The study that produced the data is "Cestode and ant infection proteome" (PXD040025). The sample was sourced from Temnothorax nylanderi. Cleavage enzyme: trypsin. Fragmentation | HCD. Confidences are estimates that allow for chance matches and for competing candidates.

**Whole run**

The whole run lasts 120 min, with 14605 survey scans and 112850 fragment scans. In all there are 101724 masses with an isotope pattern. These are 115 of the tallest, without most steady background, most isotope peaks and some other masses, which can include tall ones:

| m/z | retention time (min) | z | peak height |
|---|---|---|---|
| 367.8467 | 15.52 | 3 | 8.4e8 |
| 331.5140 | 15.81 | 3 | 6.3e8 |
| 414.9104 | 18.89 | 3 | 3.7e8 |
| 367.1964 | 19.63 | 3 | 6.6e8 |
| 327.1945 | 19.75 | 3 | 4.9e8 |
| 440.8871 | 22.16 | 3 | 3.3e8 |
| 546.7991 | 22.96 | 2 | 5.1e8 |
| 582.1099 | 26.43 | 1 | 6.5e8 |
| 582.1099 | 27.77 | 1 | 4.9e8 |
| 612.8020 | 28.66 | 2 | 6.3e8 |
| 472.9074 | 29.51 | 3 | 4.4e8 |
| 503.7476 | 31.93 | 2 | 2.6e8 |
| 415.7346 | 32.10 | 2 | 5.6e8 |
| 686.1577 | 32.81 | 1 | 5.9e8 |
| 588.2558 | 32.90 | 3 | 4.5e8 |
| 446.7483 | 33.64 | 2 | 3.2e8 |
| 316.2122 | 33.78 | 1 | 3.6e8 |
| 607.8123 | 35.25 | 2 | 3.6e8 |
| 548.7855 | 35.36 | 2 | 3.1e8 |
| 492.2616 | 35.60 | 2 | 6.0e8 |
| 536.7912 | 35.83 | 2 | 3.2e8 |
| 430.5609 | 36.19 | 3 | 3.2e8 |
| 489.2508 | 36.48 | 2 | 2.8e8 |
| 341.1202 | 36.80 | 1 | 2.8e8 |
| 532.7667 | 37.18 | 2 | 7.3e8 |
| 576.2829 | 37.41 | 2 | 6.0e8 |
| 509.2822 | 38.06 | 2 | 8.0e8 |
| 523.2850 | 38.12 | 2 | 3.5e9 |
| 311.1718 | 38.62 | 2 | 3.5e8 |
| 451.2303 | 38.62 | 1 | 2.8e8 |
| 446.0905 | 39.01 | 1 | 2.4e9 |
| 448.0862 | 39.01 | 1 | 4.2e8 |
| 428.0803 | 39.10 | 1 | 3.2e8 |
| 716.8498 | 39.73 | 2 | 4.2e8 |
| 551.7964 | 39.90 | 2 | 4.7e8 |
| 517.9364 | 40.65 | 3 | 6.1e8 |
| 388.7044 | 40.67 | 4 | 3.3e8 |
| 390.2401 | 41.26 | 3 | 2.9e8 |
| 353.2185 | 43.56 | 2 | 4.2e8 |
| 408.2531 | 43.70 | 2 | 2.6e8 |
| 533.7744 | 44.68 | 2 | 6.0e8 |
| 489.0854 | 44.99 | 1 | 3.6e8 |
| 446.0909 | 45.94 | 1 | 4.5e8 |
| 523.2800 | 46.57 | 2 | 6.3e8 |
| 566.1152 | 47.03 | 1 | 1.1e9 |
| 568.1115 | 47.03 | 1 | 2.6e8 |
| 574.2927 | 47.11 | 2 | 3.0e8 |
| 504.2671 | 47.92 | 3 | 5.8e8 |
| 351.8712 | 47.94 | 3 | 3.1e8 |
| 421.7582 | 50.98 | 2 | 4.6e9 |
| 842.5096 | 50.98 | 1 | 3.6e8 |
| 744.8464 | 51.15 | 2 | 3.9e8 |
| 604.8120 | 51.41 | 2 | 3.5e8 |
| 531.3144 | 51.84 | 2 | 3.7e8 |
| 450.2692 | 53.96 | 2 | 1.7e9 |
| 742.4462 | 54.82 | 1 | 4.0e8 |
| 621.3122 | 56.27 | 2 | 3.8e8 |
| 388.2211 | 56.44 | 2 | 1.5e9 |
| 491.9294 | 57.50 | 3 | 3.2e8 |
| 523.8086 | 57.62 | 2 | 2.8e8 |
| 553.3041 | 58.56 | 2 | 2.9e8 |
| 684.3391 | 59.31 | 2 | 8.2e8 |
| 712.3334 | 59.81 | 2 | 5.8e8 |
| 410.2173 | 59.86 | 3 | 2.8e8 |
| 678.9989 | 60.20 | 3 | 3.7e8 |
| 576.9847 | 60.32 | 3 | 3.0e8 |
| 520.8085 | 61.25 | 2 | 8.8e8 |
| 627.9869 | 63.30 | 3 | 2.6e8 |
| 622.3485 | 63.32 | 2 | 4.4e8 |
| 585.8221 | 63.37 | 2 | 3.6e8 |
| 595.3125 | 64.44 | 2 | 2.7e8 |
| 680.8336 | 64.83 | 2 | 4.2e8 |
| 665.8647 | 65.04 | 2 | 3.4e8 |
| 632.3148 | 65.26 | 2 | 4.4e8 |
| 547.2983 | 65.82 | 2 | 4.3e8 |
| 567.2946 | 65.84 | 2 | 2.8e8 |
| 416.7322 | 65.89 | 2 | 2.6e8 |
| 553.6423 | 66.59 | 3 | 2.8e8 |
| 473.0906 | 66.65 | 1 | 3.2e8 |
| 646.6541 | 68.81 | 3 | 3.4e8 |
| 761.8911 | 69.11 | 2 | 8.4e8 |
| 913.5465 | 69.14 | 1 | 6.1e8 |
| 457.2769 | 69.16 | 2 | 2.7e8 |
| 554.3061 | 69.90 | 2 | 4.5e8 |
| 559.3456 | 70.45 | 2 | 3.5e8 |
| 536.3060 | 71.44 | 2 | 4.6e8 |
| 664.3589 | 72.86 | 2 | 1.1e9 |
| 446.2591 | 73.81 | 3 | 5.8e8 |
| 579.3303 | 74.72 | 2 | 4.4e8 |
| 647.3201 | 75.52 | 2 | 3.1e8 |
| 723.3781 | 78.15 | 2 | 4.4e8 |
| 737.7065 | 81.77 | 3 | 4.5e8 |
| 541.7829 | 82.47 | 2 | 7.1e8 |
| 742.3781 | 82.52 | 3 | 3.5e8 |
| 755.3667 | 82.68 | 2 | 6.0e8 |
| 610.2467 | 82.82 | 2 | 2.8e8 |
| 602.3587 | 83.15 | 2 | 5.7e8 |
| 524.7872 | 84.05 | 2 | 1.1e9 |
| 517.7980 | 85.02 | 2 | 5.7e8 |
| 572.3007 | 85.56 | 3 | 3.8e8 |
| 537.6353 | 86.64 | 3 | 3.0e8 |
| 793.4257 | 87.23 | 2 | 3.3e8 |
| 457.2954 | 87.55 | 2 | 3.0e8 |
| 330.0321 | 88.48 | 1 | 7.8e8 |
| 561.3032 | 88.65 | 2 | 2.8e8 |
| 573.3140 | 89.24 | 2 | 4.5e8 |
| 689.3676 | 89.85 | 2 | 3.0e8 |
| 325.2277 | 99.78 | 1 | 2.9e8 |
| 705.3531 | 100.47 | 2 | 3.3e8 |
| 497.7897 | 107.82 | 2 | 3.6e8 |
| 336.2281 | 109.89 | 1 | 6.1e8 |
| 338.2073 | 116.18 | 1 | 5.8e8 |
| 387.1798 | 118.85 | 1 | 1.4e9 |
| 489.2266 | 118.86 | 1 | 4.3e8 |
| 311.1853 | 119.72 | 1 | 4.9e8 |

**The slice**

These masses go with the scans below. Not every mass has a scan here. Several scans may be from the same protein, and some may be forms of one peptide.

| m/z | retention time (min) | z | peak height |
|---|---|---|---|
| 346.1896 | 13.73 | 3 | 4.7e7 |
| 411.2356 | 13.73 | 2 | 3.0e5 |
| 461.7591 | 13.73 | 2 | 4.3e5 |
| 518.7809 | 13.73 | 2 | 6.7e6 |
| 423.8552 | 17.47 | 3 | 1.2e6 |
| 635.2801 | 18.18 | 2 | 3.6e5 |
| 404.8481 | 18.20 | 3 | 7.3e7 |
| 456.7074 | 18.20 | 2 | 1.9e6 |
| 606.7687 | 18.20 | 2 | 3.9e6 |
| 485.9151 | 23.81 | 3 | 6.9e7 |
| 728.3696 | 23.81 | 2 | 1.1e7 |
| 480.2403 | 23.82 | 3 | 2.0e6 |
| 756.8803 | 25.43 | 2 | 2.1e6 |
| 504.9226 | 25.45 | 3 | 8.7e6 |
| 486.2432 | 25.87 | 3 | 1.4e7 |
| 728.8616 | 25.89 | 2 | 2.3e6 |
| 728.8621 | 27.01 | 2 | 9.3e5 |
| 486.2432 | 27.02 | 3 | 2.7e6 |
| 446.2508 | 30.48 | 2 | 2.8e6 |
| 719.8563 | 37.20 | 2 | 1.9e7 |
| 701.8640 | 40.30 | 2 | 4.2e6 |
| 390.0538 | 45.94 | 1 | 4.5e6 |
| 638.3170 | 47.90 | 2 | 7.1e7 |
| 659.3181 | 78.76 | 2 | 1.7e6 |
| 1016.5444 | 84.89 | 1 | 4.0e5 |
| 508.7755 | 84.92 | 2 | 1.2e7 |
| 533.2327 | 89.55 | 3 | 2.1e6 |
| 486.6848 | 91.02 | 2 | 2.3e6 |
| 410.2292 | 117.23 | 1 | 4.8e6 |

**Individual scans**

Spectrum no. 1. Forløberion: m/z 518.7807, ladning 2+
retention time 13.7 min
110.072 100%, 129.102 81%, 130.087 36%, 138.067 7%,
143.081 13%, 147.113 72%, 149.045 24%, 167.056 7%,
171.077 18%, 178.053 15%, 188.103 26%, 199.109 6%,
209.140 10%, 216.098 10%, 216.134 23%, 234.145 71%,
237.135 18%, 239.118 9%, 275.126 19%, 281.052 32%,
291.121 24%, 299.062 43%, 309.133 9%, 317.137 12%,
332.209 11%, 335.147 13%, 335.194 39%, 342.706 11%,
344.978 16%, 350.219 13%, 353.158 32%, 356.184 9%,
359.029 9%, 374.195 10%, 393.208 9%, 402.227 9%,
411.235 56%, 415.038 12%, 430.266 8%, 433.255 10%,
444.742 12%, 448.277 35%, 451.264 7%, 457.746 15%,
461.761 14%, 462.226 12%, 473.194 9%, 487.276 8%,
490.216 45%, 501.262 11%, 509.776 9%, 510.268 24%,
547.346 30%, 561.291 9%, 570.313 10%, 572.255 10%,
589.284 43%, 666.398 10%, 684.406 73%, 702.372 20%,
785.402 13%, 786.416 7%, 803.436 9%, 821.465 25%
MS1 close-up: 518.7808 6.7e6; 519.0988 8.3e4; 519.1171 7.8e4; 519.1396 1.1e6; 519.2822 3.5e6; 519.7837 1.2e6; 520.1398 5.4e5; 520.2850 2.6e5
Match: NTHHVLTSK
Estimated probability: 99%
Other candidates: n/a
From: Vitellogenin (DBV15_01195, A0A4S2JB42, Temnothorax longispinosus)
Identified fragments:
m/z 110.072: imm. H
m/z 129.102: y1-H2O
m/z 130.087: y1-NH3
m/z 147.113: y1
m/z 188.103: a2
m/z 209.140: internal HV-CO
m/z 216.098: b2
m/z 216.134: y2-H2O
m/z 234.145: y2
m/z 237.135: internal HV
m/z 275.126: internal HH
m/z 335.147: b3-H2O
m/z 335.194: y3
m/z 342.706: y6 2+
m/z 350.219: internal HVL
m/z 353.158: b3
m/z 374.195: internal HHV
m/z 393.208: b7-H2O 2+
m/z 402.227: y7-H2O 2+
m/z 411.235: y7 2+
m/z 430.266: y4-H2O
m/z 448.277: y4
m/z 451.264: internal HVLT
m/z 461.761: y8 2+
m/z 473.194: b4-NH3
m/z 487.276: internal HHVL
m/z 490.216: b4
m/z 509.776: p-H2O 2+
m/z 510.268: p-NH3 2+
m/z 547.346: y5
m/z 561.291: a5
m/z 572.255: b5-NH3
m/z 589.284: b5
m/z 666.398: y6-H2O
m/z 684.406: y6
m/z 702.372: b6
m/z 785.402: b7-H2O
m/z 821.465: y7

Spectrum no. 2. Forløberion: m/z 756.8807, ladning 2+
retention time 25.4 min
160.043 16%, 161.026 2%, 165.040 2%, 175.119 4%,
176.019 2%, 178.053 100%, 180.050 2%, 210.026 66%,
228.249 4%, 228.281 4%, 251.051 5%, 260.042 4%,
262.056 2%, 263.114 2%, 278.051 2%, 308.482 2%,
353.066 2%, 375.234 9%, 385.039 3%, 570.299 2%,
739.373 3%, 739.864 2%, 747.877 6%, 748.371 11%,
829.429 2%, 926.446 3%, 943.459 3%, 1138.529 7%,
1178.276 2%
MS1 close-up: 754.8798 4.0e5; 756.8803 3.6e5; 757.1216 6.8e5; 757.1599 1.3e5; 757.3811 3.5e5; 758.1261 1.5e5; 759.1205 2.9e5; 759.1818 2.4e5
Match: [Carbamidomethyl]-QRVENGANPDLSR
Estimated probability: 35%
Other candidates: n/a
From: Vitellogenin (DBV15_01195, A0A4S2JB42, Temnothorax longispinosus), if the peptide is right
Identified fragments:
m/z 175.119: y1
m/z 375.234: y3
m/z 570.299: b4
m/z 747.877: p-H2O 2+
m/z 748.371: p-NH3 2+
m/z 829.429: y8
m/z 926.446: b8
m/z 943.459: y9
m/z 1138.529: b10

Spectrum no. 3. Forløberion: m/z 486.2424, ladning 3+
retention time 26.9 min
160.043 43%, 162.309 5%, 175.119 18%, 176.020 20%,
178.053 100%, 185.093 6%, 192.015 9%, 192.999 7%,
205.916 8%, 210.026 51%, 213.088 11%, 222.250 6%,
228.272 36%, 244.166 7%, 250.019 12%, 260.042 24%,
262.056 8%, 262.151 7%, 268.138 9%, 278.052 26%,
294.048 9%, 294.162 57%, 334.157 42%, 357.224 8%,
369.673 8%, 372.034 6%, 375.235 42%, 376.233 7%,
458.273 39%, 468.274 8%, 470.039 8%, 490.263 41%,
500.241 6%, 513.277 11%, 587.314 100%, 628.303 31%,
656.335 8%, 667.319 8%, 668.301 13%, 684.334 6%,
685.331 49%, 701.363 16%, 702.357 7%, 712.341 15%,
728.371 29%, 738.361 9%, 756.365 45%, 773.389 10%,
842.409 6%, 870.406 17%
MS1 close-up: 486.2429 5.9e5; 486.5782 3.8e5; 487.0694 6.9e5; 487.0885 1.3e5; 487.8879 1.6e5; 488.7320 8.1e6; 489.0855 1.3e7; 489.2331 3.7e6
Match: QRVEN[Deamidated]GANPDLSR
Estimated probability: 98%
Other candidates: n/a
From: Vitellogenin (DBV15_01195, A0A4S2JB42, Temnothorax longispinosus)
Identified fragments:
m/z 175.119: y1
m/z 185.093: internal PD-CO
m/z 213.088: internal PD
m/z 262.151: y2
m/z 268.138: b2-NH3
m/z 294.162: y5 2+
m/z 334.157: b6-H2O 2+
m/z 357.224: y3-H2O
m/z 375.235: y3
m/z 490.263: y4
m/z 513.277: b4
m/z 587.314: y5
m/z 628.303: b5
m/z 667.319: b6-H2O
m/z 668.301: b6-NH3
m/z 684.334: y6-NH3
m/z 685.331: b6
m/z 701.363: y6
m/z 728.371: a7
m/z 738.361: b7-H2O
m/z 756.365: b7
m/z 842.409: a8
m/z 870.406: b8

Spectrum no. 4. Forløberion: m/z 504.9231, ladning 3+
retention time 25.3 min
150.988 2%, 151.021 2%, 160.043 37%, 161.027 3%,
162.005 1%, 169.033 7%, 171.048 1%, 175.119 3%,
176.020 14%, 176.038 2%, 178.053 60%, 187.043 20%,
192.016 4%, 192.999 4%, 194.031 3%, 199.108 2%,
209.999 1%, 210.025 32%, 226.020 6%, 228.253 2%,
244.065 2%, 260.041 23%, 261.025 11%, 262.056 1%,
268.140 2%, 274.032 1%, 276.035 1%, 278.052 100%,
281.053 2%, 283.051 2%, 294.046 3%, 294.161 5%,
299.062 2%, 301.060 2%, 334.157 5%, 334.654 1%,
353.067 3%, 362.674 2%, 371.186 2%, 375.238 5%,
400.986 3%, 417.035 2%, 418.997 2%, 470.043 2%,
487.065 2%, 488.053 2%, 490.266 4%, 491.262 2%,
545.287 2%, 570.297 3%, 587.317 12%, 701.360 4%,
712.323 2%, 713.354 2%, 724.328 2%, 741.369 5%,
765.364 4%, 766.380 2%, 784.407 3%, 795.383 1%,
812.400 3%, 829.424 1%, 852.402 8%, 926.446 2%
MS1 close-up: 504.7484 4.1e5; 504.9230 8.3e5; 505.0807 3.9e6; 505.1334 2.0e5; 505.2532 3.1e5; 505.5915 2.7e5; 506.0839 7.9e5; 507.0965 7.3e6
Match: QRVE[Carbamidomethyl]NGANPDLSR
Estimated probability: 20%
Other candidates: [Carbamidomethyl]-QRVENGANPDLSR, 15%
From: Vitellogenin (DBV15_01195, A0A4S2JB42, Temnothorax longispinosus), if the peptide is right
Identified fragments for the first candidate:
m/z 175.119: y1
m/z 268.140: b2-NH3
m/z 294.161: y5 2+
m/z 334.157: b5-NH3 2+
m/z 362.674: b6-NH3 2+
m/z 371.186: b6 2+
m/z 375.238: y3
m/z 490.266: y4
m/z 570.297: b4
m/z 587.317: y5
m/z 701.360: y6
m/z 724.328: b6-NH3
m/z 741.369: b6
m/z 784.407: a7
m/z 795.383: b7-NH3
m/z 812.400: b7
m/z 829.424: y8
m/z 926.446: b8

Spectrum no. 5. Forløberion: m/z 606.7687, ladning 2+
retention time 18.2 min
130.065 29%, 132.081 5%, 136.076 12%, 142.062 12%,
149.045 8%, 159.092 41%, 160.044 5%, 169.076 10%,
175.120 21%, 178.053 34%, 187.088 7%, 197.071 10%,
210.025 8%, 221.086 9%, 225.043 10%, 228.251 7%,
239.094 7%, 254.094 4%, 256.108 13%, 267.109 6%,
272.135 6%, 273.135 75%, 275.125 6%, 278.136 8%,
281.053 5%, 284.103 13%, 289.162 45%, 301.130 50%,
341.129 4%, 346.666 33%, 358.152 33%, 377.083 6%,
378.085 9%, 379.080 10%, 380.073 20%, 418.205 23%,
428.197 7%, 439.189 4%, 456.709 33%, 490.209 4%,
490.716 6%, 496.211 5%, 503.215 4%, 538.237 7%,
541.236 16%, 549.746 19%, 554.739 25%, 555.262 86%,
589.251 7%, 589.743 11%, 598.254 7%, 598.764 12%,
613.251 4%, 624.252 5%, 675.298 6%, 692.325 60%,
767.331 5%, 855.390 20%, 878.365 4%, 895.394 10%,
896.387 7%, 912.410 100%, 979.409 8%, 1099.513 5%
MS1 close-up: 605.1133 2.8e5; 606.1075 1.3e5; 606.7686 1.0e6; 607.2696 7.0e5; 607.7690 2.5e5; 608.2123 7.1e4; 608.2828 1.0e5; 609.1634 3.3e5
Match: NWGYHHENR
Estimated probability: 99%
Other candidates: n/a
From: Vitellogenin (DBV15_01195, A0A4S2JB42, Temnothorax longispinosus)
Identified fragments:
m/z 136.076: imm. Y
m/z 159.092: imm. W
m/z 175.120: y1
m/z 267.109: internal HE
m/z 272.135: y2-NH3
m/z 273.135: a2
m/z 275.125: internal HH
m/z 278.136: y4 2+
m/z 284.103: b2-NH3
m/z 289.162: y2
m/z 301.130: b2
m/z 341.129: b3-NH3
m/z 346.666: y5 2+
m/z 358.152: b3
m/z 418.205: y3
m/z 428.197: y6 2+
m/z 456.709: y7 2+
m/z 538.237: y4-NH3
m/z 541.236: y8-NH3 2+
m/z 549.746: y8 2+
m/z 555.262: y4
m/z 598.254: p-NH3 2+
m/z 675.298: y5-NH3
m/z 692.325: y5
m/z 855.390: y6
m/z 912.410: y7

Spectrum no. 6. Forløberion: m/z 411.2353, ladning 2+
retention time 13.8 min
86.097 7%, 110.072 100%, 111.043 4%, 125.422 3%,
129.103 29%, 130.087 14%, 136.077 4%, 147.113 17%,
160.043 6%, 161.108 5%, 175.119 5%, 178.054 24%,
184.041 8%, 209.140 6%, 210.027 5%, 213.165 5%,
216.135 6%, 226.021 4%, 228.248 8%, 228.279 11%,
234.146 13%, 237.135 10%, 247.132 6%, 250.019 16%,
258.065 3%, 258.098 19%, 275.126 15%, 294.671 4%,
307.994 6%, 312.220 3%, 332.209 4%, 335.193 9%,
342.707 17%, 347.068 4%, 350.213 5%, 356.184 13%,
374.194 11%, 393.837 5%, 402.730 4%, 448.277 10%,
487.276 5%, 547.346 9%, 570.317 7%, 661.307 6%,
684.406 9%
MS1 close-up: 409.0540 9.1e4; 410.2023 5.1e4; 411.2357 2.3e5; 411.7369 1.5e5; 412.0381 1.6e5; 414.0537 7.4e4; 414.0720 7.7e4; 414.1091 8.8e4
Against scan 1, this peptide measures about 215.09 Da lighter. The two peak together, so the shorter may have broken off the longer in the ion source. The peaks in common include scan 1's y1, y2, y3, y4, y5, y6 and y6 2+. Shifted by that mass: scan 1's b4 to 275.126 (b2 here), b5 to 374.194 (b3 here), b6 to 487.276 (b4 here).
Match: HHVLTSK
Estimated probability: 99%
Other candidates: n/a
From: Vitellogenin (DBV15_01195, A0A4S2JB42, Temnothorax longispinosus)
Identified fragments:
m/z 86.097: imm. L/I
m/z 110.072: imm. H
m/z 129.103: y1-H2O
m/z 130.087: y1-NH3
m/z 147.113: y1
m/z 209.140: internal HV-CO
m/z 216.135: y2-H2O
m/z 234.146: y2
m/z 237.135: internal HV
m/z 247.132: a2
m/z 275.126: b2
m/z 335.193: y3
m/z 342.707: y6 2+
m/z 356.184: b3-H2O
m/z 374.194: b3
m/z 448.277: y4
m/z 487.276: b4
m/z 547.346: y5
m/z 570.317: b5-H2O
m/z 684.406: y6

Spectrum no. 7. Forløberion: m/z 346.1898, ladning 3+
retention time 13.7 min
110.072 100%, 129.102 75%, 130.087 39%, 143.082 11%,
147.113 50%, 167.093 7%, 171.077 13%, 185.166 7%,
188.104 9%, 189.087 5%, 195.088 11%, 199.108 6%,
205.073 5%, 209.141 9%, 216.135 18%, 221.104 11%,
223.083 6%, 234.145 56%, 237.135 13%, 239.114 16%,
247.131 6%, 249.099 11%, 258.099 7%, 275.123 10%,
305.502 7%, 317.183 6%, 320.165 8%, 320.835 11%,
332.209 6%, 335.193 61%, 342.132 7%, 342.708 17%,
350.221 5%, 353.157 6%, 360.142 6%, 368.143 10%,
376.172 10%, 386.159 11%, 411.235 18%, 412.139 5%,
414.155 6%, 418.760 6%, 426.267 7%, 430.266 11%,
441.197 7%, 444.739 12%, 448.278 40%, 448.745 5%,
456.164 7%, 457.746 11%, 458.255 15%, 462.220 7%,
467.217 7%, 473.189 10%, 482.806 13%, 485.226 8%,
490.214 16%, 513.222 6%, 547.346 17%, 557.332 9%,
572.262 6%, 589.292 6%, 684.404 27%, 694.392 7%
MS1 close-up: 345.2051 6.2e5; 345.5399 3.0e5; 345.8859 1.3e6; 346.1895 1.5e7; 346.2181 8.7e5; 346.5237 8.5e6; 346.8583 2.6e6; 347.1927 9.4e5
The same neutral mass as scan 1, at another charge and at about the same time. The peaks in common include scan 1's y1, y2, y3, y4, y5, y6, y6 2+ and y7 2+.
Match: NTHHVLTSK
Estimated probability: 99%
Other candidates: n/a
From: Vitellogenin (DBV15_01195, A0A4S2JB42, Temnothorax longispinosus)
Identified fragments:
m/z 110.072: imm. H
m/z 129.102: y1-H2O
m/z 130.087: y1-NH3
m/z 147.113: y1
m/z 171.077: internal TS-H2O
m/z 188.104: a2
m/z 189.087: internal TS
m/z 209.141: internal HV-CO
m/z 216.135: y2-H2O
m/z 221.104: internal TH-H2O
m/z 234.145: y2
m/z 237.135: internal HV
m/z 239.114: internal TH
m/z 247.131: internal HH-CO
m/z 275.123: internal HH
m/z 317.183: y3-H2O
m/z 335.193: y3
m/z 342.708: y6 2+
m/z 350.221: internal HVL
m/z 353.157: b3
m/z 376.172: internal THH
m/z 411.235: y7 2+
m/z 430.266: y4-H2O
m/z 448.278: y4
m/z 462.220: a4
m/z 473.189: b4-NH3
m/z 490.214: b4
m/z 547.346: y5
m/z 572.262: b5-NH3
m/z 684.404: y6

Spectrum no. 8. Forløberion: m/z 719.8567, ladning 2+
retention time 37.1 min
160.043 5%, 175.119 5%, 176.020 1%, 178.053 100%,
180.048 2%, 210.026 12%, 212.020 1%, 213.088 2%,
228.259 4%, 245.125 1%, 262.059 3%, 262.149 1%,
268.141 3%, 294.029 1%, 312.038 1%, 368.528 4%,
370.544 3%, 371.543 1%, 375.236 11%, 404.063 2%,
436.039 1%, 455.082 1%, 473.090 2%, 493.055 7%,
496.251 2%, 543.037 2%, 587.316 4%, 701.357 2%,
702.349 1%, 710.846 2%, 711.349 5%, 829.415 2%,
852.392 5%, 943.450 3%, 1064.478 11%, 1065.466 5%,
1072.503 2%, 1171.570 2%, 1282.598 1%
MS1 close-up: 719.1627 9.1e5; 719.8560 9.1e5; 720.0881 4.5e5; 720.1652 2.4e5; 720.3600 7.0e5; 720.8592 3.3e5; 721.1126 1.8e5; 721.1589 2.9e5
Compared with scan 3, the neutral mass is about 18.01 Da lighter. Recurring here: scan 3's y1, y2, y3, y5 and y6. Shifted by that mass: that scan's b8 to 852.392.
Match: [Gln->pyro-Glu]-QRVENGANPDLSR
Estimated probability: 99%
Other candidates: n/a
From: Vitellogenin (DBV15_01195, A0A4S2JB42, Temnothorax longispinosus)
Identified fragments:
m/z 175.119: y1
m/z 245.125: y2-NH3
m/z 262.149: y2
m/z 268.141: b2
m/z 375.236: y3
m/z 496.251: b4
m/z 587.316: y5
m/z 701.357: y6
m/z 710.846: p-H2O 2+
m/z 711.349: p-NH3 2+
m/z 829.415: y8
m/z 852.392: b8
m/z 943.450: y9
m/z 1064.478: b10
m/z 1072.503: y10
m/z 1171.570: y11

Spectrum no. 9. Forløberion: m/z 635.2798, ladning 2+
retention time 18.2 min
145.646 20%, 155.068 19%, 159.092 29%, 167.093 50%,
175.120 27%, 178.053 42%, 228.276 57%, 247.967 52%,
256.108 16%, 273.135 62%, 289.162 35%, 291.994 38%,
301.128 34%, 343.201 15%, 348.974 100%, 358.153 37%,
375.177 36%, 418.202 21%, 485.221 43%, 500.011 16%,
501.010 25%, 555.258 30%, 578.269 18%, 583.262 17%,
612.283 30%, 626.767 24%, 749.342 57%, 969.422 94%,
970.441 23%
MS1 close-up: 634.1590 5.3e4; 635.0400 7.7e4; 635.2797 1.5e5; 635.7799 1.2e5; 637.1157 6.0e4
Match: NWGYHH[Carbamidomethyl]ENR
Estimated probability: 50%
Other candidates: NWGYH[Carbamidomethyl]HENR, 25%
From: Vitellogenin (DBV15_01195, A0A4S2JB42, Temnothorax longispinosus), if the peptide is right
Identified fragments for the first candidate:
m/z 159.092: imm. W
m/z 175.120: y1
m/z 273.135: a2
m/z 289.162: y2
m/z 301.128: b2
m/z 358.153: b3
m/z 375.177: y5 2+
m/z 418.202: y3
m/z 485.221: y7 2+
m/z 612.283: y4
m/z 626.767: p-NH3 2+
m/z 749.342: y5
m/z 969.422: y7

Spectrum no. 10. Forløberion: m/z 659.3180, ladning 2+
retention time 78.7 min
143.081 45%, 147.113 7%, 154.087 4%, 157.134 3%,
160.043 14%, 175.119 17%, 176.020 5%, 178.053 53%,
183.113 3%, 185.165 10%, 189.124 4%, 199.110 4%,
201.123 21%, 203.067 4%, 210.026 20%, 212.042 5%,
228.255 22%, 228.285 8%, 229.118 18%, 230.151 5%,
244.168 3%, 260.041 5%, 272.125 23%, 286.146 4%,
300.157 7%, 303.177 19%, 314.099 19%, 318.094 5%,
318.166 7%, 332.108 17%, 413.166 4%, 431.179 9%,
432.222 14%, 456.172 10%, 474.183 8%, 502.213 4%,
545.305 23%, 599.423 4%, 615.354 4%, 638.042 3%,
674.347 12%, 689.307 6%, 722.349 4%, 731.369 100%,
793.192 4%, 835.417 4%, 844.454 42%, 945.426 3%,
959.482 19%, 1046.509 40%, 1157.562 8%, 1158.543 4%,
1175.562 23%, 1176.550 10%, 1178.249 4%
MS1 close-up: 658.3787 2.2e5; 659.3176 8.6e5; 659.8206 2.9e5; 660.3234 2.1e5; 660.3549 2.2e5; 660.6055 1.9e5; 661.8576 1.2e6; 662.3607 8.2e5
Match: [Carbamyl]-VESDIGEIEQR
Estimated probability: 85%
Other candidates: n/a
From: Vitellogenin (DBV15_01195, A0A4S2JB42, Temnothorax longispinosus)
Identified fragments:
m/z 143.081: b1
m/z 175.119: y1
m/z 201.123: internal DI-CO
m/z 203.067: internal SD
m/z 229.118: internal DI
m/z 272.125: b2
m/z 300.157: internal IGE
m/z 303.177: y2
m/z 314.099: internal ESD-H2O
m/z 332.108: internal ESD
m/z 432.222: y3
m/z 456.172: b4-H2O
m/z 474.183: b4
m/z 545.305: y4
m/z 674.347: y5
m/z 731.369: y6
m/z 844.454: y7
m/z 959.482: y8
m/z 1046.509: y9
m/z 1175.562: y10

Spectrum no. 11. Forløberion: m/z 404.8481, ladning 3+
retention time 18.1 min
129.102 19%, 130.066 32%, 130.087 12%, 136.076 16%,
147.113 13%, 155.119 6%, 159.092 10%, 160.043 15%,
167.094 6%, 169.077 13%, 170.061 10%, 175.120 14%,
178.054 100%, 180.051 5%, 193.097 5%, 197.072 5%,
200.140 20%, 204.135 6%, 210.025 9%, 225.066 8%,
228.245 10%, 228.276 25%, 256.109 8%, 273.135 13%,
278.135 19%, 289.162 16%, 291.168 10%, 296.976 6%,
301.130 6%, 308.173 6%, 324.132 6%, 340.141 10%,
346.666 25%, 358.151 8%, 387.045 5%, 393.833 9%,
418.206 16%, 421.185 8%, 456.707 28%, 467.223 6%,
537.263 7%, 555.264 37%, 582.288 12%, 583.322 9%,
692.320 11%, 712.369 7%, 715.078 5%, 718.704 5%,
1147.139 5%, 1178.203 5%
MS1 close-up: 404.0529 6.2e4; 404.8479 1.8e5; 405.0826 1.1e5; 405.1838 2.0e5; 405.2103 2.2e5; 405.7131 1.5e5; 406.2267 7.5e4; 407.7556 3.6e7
The same neutral mass as scan 5, at another charge and at about the same time. Shared peaks include that scan's y1, y2, y3, y4, y4 2+, y5, y5 2+ and y7 2+.
Match: NWGYHHENR
Estimated probability: 99%
Other candidates: n/a
From: Vitellogenin (DBV15_01195, A0A4S2JB42, Temnothorax longispinosus)
Identified fragments:
m/z 136.076: imm. Y
m/z 159.092: imm. W
m/z 175.120: y1
m/z 273.135: a2
m/z 278.135: y4 2+
m/z 289.162: y2
m/z 301.130: b2
m/z 340.141: b3-H2O
m/z 346.666: y5 2+
m/z 358.151: b3
m/z 418.206: y3
m/z 456.707: y7 2+
m/z 555.264: y4
m/z 692.320: y5

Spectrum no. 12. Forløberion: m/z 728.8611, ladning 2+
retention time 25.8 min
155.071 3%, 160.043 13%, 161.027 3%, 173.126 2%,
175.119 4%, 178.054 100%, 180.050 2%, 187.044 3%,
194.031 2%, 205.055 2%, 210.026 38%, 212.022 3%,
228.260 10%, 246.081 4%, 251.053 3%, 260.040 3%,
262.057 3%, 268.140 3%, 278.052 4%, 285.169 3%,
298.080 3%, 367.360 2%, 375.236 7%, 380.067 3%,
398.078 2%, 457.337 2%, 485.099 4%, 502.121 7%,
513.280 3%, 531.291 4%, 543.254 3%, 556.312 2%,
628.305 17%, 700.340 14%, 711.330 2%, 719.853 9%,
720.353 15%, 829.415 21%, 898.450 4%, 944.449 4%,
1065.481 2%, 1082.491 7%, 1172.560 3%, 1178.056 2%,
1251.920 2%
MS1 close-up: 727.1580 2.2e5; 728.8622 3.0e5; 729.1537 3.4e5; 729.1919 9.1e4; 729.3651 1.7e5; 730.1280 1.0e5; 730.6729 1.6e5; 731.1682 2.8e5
The same neutral mass as scan 3, at another charge. Recurring here: scan 3's b4, b5, y1 and y3.
Match: QRVEN[Deamidated]GANPDLSR
Estimated probability: 75%
Other candidates: n/a
From: Vitellogenin (DBV15_01195, A0A4S2JB42, Temnothorax longispinosus), if the peptide is right
Identified fragments:
m/z 175.119: y1
m/z 268.140: b2-NH3
m/z 285.169: b2
m/z 375.236: y3
m/z 513.280: b4
m/z 628.305: b5
m/z 719.853: p-H2O 2+
m/z 720.353: p-NH3 2+
m/z 829.415: y8
m/z 944.449: y9
m/z 1065.481: b10-NH3
m/z 1082.491: b10
m/z 1172.560: y11

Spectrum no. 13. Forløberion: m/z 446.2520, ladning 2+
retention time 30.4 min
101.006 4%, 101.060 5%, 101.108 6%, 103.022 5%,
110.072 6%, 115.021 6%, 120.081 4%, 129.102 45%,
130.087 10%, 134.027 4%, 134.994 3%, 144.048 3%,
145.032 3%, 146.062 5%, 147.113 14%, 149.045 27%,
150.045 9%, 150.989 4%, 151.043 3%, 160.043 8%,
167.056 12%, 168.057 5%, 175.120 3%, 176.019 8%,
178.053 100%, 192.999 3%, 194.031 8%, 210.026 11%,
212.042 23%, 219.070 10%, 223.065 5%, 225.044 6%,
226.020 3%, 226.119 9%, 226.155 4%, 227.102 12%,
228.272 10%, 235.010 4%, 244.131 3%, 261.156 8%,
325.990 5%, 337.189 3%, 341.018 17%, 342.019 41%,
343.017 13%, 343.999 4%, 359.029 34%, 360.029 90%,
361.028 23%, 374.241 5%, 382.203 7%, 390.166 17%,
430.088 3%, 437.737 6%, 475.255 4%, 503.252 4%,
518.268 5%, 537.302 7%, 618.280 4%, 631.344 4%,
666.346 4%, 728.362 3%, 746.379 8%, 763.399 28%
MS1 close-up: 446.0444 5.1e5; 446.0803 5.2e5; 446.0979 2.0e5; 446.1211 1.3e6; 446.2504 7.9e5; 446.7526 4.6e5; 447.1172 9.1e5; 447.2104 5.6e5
Match: KPEYLNK
Estimated probability: 99%
Other candidates: n/a
From: Vitellogenin (DBV15_01195, A0A4S2JB42, Temnothorax longispinosus)
Identified fragments:
m/z 101.108: a1
m/z 129.102: y1-H2O
m/z 130.087: y1-NH3
m/z 147.113: y1
m/z 226.155: b2
m/z 244.131: y2-NH3
m/z 261.156: y2
m/z 337.189: b3-H2O
m/z 374.241: y3
m/z 382.203: y6 2+
m/z 437.737: p-NH3 2+
m/z 537.302: y4
m/z 631.344: b5
m/z 666.346: y5
m/z 728.362: b6-NH3
m/z 746.379: y6-NH3
m/z 763.399: y6

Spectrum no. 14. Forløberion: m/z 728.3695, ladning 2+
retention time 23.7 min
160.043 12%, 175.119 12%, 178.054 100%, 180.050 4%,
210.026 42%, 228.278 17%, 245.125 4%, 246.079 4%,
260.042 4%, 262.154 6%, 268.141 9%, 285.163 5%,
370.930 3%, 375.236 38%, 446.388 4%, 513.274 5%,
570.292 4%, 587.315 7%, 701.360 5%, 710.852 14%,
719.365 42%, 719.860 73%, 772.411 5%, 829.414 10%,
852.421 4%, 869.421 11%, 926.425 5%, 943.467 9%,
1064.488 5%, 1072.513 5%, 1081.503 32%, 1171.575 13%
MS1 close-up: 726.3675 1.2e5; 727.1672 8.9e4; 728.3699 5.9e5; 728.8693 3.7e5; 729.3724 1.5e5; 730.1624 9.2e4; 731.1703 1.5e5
Against scan 3, the neutral mass is about 0.98 Da lighter. Recurring here: scan 3's b4, y1, y2, y3, y5 and y6. Moved by the same mass: that scan's b8 to 869.421.
Match: QRVENGANPDLSR
Estimated probability: 99%
Other candidates: n/a
From: Vitellogenin (DBV15_01195, A0A4S2JB42, Temnothorax longispinosus)
Identified fragments:
m/z 175.119: y1
m/z 245.125: y2-NH3
m/z 262.154: y2
m/z 268.141: b2-NH3
m/z 285.163: b2
m/z 375.236: y3
m/z 513.274: b4
m/z 570.292: y5-NH3
m/z 587.315: y5
m/z 701.360: y6
m/z 719.365: p-H2O 2+
m/z 719.860: p-NH3 2+
m/z 829.414: y8
m/z 869.421: b8
m/z 926.425: y9-NH3
m/z 943.467: y9
m/z 1064.488: b10-NH3
m/z 1072.513: y10
m/z 1081.503: b10
m/z 1171.575: y11

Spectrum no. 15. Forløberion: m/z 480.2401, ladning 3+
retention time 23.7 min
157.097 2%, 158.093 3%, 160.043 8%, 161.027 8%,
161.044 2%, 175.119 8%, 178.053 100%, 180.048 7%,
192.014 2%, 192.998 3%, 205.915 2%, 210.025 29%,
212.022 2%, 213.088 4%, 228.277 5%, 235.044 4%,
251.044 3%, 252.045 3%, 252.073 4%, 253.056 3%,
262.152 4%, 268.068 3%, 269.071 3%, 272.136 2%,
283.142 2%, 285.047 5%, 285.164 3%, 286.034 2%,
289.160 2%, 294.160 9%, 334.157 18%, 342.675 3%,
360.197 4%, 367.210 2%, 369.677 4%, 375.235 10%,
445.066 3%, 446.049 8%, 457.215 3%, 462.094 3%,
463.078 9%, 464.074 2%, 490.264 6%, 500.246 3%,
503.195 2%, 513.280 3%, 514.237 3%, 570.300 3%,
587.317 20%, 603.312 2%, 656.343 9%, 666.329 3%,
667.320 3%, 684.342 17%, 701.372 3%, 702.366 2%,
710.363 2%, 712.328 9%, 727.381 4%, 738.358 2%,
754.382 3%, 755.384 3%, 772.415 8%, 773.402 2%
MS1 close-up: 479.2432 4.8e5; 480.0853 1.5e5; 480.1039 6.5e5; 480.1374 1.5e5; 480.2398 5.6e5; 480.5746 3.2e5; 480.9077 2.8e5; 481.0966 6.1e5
Same neutral mass as scan 8, at another charge, but 13 min earlier. Shared peaks include scan 8's y1, y2, y3 and y5.
Match: [Gln->pyro-Glu]-QRVENGANPDLSR
Estimated probability: 99%
Other candidates: n/a
From: Vitellogenin (DBV15_01195, A0A4S2JB42, Temnothorax longispinosus)
Identified fragments:
m/z 158.093: y1-NH3
m/z 175.119: y1
m/z 262.152: y2
m/z 283.142: internal ANP
m/z 294.160: y5 2+
m/z 334.157: b6 2+
m/z 342.675: y6-NH3 2+
m/z 367.210: b3
m/z 369.677: b7 2+
m/z 375.235: y3
m/z 490.264: y4
m/z 587.317: y5
m/z 667.320: b6
m/z 684.342: y6-NH3
m/z 710.363: a7
m/z 738.358: b7
m/z 754.382: y7-H2O

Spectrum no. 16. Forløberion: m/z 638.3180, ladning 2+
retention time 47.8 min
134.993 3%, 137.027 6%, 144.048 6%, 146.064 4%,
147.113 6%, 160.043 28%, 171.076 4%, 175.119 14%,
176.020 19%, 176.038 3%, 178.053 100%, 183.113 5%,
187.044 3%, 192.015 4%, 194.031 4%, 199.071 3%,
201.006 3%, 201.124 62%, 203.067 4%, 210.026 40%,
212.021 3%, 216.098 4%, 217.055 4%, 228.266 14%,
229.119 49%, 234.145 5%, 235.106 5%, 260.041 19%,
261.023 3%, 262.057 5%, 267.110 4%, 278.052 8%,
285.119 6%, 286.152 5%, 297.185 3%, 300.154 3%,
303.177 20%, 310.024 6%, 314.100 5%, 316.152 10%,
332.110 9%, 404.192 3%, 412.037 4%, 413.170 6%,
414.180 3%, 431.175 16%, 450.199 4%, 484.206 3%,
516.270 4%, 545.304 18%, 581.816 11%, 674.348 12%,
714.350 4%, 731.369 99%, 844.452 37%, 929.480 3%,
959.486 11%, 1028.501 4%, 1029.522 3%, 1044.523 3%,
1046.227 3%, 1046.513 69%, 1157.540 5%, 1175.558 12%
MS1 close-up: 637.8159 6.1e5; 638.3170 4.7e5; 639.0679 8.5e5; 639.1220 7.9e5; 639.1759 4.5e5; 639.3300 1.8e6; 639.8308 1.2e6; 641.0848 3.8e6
Match: VESDIGEIEQR picked at isotope +1
Estimated probability: 99%
Other candidates: n/a
From: Vitellogenin (DBV15_01195, A0A4S2JB42, Temnothorax longispinosus)
Identified fragments:
m/z 175.119: y1
m/z 201.124: a2
m/z 203.067: internal SD
m/z 229.119: b2
m/z 286.152: y2-NH3
m/z 300.154: internal IGE
m/z 303.177: y2
m/z 314.100: internal ESD-H2O
m/z 316.152: b3
m/z 332.110: internal ESD
m/z 413.170: b4-H2O
m/z 431.175: b4
m/z 545.304: y4
m/z 674.348: y5
m/z 731.369: y6
m/z 844.452: y7
m/z 959.486: y8
m/z 1028.501: y9-H2O
m/z 1046.513: y9
m/z 1157.540: y10-H2O
m/z 1175.558: y10

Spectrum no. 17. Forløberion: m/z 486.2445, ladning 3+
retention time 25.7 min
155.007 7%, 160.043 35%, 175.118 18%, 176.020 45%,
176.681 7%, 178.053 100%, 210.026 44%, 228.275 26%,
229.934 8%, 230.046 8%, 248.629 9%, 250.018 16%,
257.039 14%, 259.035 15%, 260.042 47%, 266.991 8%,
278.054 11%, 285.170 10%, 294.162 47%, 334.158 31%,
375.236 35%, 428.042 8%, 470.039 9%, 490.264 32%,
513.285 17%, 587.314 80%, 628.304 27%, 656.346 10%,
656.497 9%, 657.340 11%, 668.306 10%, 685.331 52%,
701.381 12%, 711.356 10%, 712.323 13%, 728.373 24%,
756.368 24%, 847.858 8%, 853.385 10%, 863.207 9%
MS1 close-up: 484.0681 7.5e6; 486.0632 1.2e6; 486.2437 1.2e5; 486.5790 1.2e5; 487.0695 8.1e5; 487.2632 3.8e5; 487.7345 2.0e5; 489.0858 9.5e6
Same precursor as scan 3. Shared peaks include scan 3's b5, b6, b7, y1, y3, y4, y5 and y5 2+.
Match: QRVEN[Deamidated]GANPDLSR
Estimated probability: 98%
Other candidates: n/a
From: Vitellogenin (DBV15_01195, A0A4S2JB42, Temnothorax longispinosus)
Identified fragments:
m/z 175.118: y1
m/z 248.629: b4-NH3 2+
m/z 285.170: b2
m/z 294.162: y5 2+
m/z 334.158: b6-H2O 2+
m/z 375.236: y3
m/z 490.264: y4
m/z 513.285: b4
m/z 587.314: y5
m/z 628.304: b5
m/z 668.306: b6-NH3
m/z 685.331: b6
m/z 728.373: a7
m/z 756.368: b7
m/z 853.385: b8-NH3

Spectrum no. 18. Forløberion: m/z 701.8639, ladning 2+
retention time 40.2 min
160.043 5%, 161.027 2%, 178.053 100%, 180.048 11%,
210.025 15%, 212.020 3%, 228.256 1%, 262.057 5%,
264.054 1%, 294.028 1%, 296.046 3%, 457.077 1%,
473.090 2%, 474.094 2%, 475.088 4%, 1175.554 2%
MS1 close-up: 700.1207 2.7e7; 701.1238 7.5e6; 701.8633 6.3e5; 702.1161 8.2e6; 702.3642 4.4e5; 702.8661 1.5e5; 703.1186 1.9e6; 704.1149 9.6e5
Match: KVESDIGEIEQR
Estimated probability: 60%
Other candidates: n/a
From: Vitellogenin (DBV15_01195, A0A4S2JB42, Temnothorax longispinosus), if the peptide is right
Identified fragments:
m/z 1175.554: y10

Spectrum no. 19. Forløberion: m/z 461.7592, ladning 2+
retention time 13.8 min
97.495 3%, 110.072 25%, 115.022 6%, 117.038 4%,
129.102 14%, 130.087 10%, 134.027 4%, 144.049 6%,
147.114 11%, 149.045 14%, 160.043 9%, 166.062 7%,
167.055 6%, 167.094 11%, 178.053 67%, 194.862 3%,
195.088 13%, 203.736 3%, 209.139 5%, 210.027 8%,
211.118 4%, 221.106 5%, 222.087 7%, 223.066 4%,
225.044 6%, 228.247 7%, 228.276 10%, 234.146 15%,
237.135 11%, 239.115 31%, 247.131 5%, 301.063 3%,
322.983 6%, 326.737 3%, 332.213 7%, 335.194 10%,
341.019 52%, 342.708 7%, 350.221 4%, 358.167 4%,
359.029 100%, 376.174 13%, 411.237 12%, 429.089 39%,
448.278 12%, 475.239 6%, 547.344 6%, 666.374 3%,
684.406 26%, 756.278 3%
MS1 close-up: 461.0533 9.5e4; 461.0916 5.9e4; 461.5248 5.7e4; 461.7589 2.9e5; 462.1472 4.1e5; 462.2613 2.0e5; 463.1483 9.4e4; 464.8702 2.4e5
Relative to scan 6, this peptide measures about 101.05 Da heavier. The two peak together, so the shorter may have broken off the longer in the ion source. The peaks in common include that scan's y1, y2, y3, y4, y5, y6 and y6 2+. Moved by the same mass: scan 6's b2 to 376.174 (b3 here), b3 to 475.239 (b4 here).
Match: THHVLTSK
Estimated probability: 99%
Other candidates: n/a
From: Vitellogenin (DBV15_01195, A0A4S2JB42, Temnothorax longispinosus)
Identified fragments:
m/z 110.072: imm. H
m/z 129.102: y1-H2O
m/z 130.087: y1-NH3
m/z 147.114: y1
m/z 211.118: a2
m/z 221.106: b2-H2O
m/z 234.146: y2
m/z 239.115: b2
m/z 335.194: y3
m/z 342.708: y6 2+
m/z 350.221: internal HVL
m/z 358.167: b3-H2O
m/z 376.174: b3
m/z 411.237: y7 2+
m/z 448.278: y4
m/z 475.239: b4
m/z 547.344: y5
m/z 684.406: y6

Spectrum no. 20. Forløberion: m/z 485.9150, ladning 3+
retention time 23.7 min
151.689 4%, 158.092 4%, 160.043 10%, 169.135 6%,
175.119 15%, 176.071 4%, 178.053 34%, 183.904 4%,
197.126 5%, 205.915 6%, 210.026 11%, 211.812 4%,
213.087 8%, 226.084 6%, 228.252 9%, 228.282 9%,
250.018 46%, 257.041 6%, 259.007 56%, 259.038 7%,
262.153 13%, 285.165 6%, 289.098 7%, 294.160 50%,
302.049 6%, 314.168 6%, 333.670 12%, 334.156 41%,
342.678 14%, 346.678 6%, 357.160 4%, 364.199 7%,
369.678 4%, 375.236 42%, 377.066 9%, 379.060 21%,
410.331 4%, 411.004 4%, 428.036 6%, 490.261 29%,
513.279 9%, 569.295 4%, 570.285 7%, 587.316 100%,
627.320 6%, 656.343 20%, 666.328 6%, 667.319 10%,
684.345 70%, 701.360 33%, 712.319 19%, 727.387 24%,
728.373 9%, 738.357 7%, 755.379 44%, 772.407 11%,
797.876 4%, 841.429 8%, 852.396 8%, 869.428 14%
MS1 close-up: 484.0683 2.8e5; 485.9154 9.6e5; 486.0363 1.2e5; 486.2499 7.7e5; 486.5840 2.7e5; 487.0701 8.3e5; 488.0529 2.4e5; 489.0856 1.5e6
Same neutral mass as scan 14, at another charge and at about the same time. Recurring here: that scan's b2, b4, b8, y1, y2, y3, y5 and y6.
Match: QRVENGANPDLSR
Estimated probability: 99%
Other candidates: n/a
From: Vitellogenin (DBV15_01195, A0A4S2JB42, Temnothorax longispinosus)
Identified fragments:
m/z 158.092: y1-NH3
m/z 175.119: y1
m/z 213.087: internal PD
m/z 262.153: y2
m/z 285.165: b2
m/z 294.160: y5 2+
m/z 314.168: b5 2+
m/z 333.670: b6-H2O 2+
m/z 334.156: b6-NH3 2+
m/z 342.678: b6 2+
m/z 369.678: b7-NH3 2+
m/z 375.236: y3
m/z 490.261: y4
m/z 513.279: b4
m/z 569.295: y5-H2O
m/z 570.285: y5-NH3
m/z 587.316: y5
m/z 627.320: b5
m/z 666.328: b6-H2O
m/z 667.319: b6-NH3
m/z 684.345: b6
m/z 701.360: y6
m/z 727.387: a7
m/z 728.373: p 2+
m/z 738.357: b7-NH3
m/z 755.379: b7
m/z 772.407: y7
m/z 841.429: a8
m/z 852.396: b8-NH3
m/z 869.428: b8

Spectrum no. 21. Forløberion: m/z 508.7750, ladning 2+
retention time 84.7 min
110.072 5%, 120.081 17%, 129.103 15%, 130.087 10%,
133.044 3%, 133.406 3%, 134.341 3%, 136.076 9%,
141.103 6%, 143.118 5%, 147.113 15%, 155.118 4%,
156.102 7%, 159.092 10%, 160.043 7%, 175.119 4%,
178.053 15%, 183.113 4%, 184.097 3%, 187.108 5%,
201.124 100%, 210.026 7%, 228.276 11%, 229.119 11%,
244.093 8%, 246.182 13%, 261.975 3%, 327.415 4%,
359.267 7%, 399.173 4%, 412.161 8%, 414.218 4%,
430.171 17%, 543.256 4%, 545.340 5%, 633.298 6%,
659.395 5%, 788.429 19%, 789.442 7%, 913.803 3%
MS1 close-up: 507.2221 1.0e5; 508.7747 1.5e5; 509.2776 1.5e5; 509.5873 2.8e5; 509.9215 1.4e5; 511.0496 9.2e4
Match: DIENWIVK
Estimated probability: 99%
Other candidates: n/a
From: Vitellogenin (DBV15_01195, A0A4S2JB42, Temnothorax longispinosus)
Identified fragments:
m/z 129.103: y1-H2O
m/z 130.087: y1-NH3
m/z 147.113: y1
m/z 159.092: imm. W
m/z 201.124: a2
m/z 229.119: b2
m/z 244.093: internal EN
m/z 246.182: y2
m/z 359.267: y3
m/z 412.161: internal ENW-H2O
m/z 414.218: internal NWI
m/z 430.171: internal ENW
m/z 543.256: internal IENW
m/z 545.340: y4
m/z 659.395: y5
m/z 788.429: y6

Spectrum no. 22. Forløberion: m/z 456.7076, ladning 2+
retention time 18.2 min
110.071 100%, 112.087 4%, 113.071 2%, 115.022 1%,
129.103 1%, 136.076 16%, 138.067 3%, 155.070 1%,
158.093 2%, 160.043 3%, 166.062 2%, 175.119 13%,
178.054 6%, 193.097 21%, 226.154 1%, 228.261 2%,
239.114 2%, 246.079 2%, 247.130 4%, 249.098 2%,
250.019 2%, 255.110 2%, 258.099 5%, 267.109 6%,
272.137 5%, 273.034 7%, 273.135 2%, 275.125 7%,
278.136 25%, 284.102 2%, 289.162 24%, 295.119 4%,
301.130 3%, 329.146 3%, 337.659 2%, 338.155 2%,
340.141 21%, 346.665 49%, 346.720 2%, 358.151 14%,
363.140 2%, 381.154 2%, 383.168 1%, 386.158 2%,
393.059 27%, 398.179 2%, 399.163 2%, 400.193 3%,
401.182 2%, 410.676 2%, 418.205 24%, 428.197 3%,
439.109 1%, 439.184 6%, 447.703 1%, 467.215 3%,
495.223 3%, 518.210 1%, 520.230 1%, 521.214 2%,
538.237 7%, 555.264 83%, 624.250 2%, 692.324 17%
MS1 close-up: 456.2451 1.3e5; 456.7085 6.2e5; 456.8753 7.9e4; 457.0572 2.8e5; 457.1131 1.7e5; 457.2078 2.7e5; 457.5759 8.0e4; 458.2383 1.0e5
Relative to scan 11, the neutral mass is about 300.12 Da lighter. The two peak together, so the shorter may have broken off the longer in the ion source. Shared peaks include scan 11's y1, y2, y3, y4, y4 2+, y5 and y5 2+.
Match: GYHHENR
Estimated probability: 99%
Other candidates: n/a
From: Vitellogenin (DBV15_01195, A0A4S2JB42, Temnothorax longispinosus)
Identified fragments:
m/z 110.071: imm. H
m/z 112.087: imm. R-NH3
m/z 136.076: imm. Y
m/z 158.093: y1-NH3
m/z 175.119: y1
m/z 193.097: a2
m/z 239.114: internal HE-CO
m/z 247.130: internal HH-CO
m/z 249.098: internal HE-H2O
m/z 267.109: internal HE
m/z 272.137: y2-NH3
m/z 273.135: internal YH-CO
m/z 275.125: internal HH
m/z 278.136: y4 2+
m/z 289.162: y2
m/z 301.130: internal YH
m/z 337.659: y5-H2O 2+
m/z 338.155: y5-NH3 2+
m/z 340.141: b3-H2O
m/z 346.665: y5 2+
m/z 358.151: b3
m/z 363.140: internal HEN-H2O
m/z 381.154: internal HEN
m/z 400.193: y3-H2O
m/z 401.182: y3-NH3
m/z 418.205: y3
m/z 428.197: y6 2+
m/z 447.703: p-H2O 2+
m/z 518.210: internal HHEN
m/z 538.237: y4-NH3
m/z 555.264: y4
m/z 624.250: b5
m/z 692.324: y5

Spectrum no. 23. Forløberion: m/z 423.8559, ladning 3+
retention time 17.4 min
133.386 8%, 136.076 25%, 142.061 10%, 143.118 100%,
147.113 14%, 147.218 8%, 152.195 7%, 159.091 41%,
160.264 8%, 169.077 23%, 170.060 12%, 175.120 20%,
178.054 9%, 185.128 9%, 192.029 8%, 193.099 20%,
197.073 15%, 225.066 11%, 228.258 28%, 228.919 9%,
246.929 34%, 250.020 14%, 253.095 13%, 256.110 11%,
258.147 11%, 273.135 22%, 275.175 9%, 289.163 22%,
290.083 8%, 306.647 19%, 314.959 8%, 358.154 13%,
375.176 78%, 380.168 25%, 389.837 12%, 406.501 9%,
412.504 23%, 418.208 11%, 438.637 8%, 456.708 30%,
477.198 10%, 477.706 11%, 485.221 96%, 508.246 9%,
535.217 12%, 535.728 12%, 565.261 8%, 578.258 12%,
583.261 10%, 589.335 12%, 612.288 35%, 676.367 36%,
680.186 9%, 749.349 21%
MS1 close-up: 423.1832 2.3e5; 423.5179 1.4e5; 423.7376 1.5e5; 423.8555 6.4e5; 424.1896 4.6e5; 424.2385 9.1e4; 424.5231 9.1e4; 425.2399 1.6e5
Compared with scan 5, this peptide measures about 57.02 Da heavier. The peaks in common include scan 5's b3, y1, y2 and y3. Shifted by that mass, divided by the ion's charge: scan 5's y4 to 612.288, y4 2+ to 306.647, y5 to 749.349, y5 2+ to 375.176, y6 2+ to 456.708.
Match: NWGYHH[Carbamidomethyl]ENR
Estimated probability: 75%
Other candidates: n/a
From: Vitellogenin (DBV15_01195, A0A4S2JB42, Temnothorax longispinosus), if the peptide is right
Identified fragments:
m/z 136.076: imm. Y
m/z 159.091: imm. W
m/z 175.120: y1
m/z 273.135: a2
m/z 289.163: y2
m/z 306.647: y4 2+
m/z 358.154: b3
m/z 375.176: y5 2+
m/z 418.208: y3
m/z 456.708: y6 2+
m/z 485.221: y7 2+
m/z 578.258: y8 2+
m/z 612.288: y4
m/z 749.349: y5

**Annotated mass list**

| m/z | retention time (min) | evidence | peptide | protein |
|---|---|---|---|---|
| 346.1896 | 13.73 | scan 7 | NTHHVLTSK | Vitellogenin (A0A4S2JB42) |
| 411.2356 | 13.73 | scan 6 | HHVLTSK | Vitellogenin (A0A4S2JB42) |
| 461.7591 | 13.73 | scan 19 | THHVLTSK | Vitellogenin (A0A4S2JB42) |
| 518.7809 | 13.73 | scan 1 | NTHHVLTSK | Vitellogenin (A0A4S2JB42) |
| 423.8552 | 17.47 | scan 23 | NWGYHH[Carbamidomethyl]ENR (uncertain) | Vitellogenin (A0A4S2JB42), if the peptide is right |
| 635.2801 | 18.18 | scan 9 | NWGYHH[Carbamidomethyl]ENR (only a guess) | Vitellogenin (A0A4S2JB42), if the peptide is right |
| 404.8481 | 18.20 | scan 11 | NWGYHHENR | Vitellogenin (A0A4S2JB42) |
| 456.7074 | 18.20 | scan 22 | GYHHENR | Vitellogenin (A0A4S2JB42) |
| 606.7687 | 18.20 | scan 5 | NWGYHHENR | Vitellogenin (A0A4S2JB42) |
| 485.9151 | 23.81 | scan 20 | QRVENGANPDLSR | Vitellogenin (A0A4S2JB42) |
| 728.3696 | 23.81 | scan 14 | QRVENGANPDLSR | Vitellogenin (A0A4S2JB42) |
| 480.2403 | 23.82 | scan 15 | [Gln->pyro-Glu]-QRVENGANPDLSR | Vitellogenin (A0A4S2JB42) |
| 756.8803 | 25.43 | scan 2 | [Carbamidomethyl]-QRVENGANPDLSR (only a guess) | Vitellogenin (A0A4S2JB42), if the peptide is right |
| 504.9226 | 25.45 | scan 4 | QRVE[Carbamidomethyl]NGANPDLSR (only a guess) | Vitellogenin (A0A4S2JB42), if the peptide is right |
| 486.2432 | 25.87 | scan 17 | QRVEN[Deamidated]GANPDLSR | Vitellogenin (A0A4S2JB42) |
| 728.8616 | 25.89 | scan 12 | QRVEN[Deamidated]GANPDLSR (uncertain) | Vitellogenin (A0A4S2JB42), if the peptide is right |
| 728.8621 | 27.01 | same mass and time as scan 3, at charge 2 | QRVEN[Deamidated]GANPDLSR | Vitellogenin (A0A4S2JB42) |
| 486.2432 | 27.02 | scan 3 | QRVEN[Deamidated]GANPDLSR | Vitellogenin (A0A4S2JB42) |
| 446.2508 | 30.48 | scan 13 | KPEYLNK | Vitellogenin (A0A4S2JB42) |
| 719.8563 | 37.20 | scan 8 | [Gln->pyro-Glu]-QRVENGANPDLSR | Vitellogenin (A0A4S2JB42) |
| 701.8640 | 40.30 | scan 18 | KVESDIGEIEQR (uncertain) | Vitellogenin (A0A4S2JB42), if the peptide is right |
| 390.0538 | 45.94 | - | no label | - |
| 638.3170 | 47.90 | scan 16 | VESDIGEIEQR picked at isotope +1 | Vitellogenin (A0A4S2JB42) |
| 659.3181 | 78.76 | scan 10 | [Carbamyl]-VESDIGEIEQR | Vitellogenin (A0A4S2JB42) |
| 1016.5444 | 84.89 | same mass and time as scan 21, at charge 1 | DIENWIVK | Vitellogenin (A0A4S2JB42) |
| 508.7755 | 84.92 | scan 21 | DIENWIVK | Vitellogenin (A0A4S2JB42) |
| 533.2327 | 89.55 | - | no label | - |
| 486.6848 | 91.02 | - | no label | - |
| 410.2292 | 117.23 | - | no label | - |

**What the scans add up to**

- Scans 1, 3, 5, 6, 7, 8, 10, 11, 13, 14, 15, 16, 17, 19, 20, 21 and 22: 9 peptides of Vitellogenin (DBV15_01195, A0A4S2JB42, Temnothorax longispinosus). These scans cover residues 2035-2042, 2120-2126, 2312-2320, 2335-2345, 2804-2812 and 2896-2908 of its 4541 residues. Scans 2, 4, 9, 12, 18 and 23 may belong here too.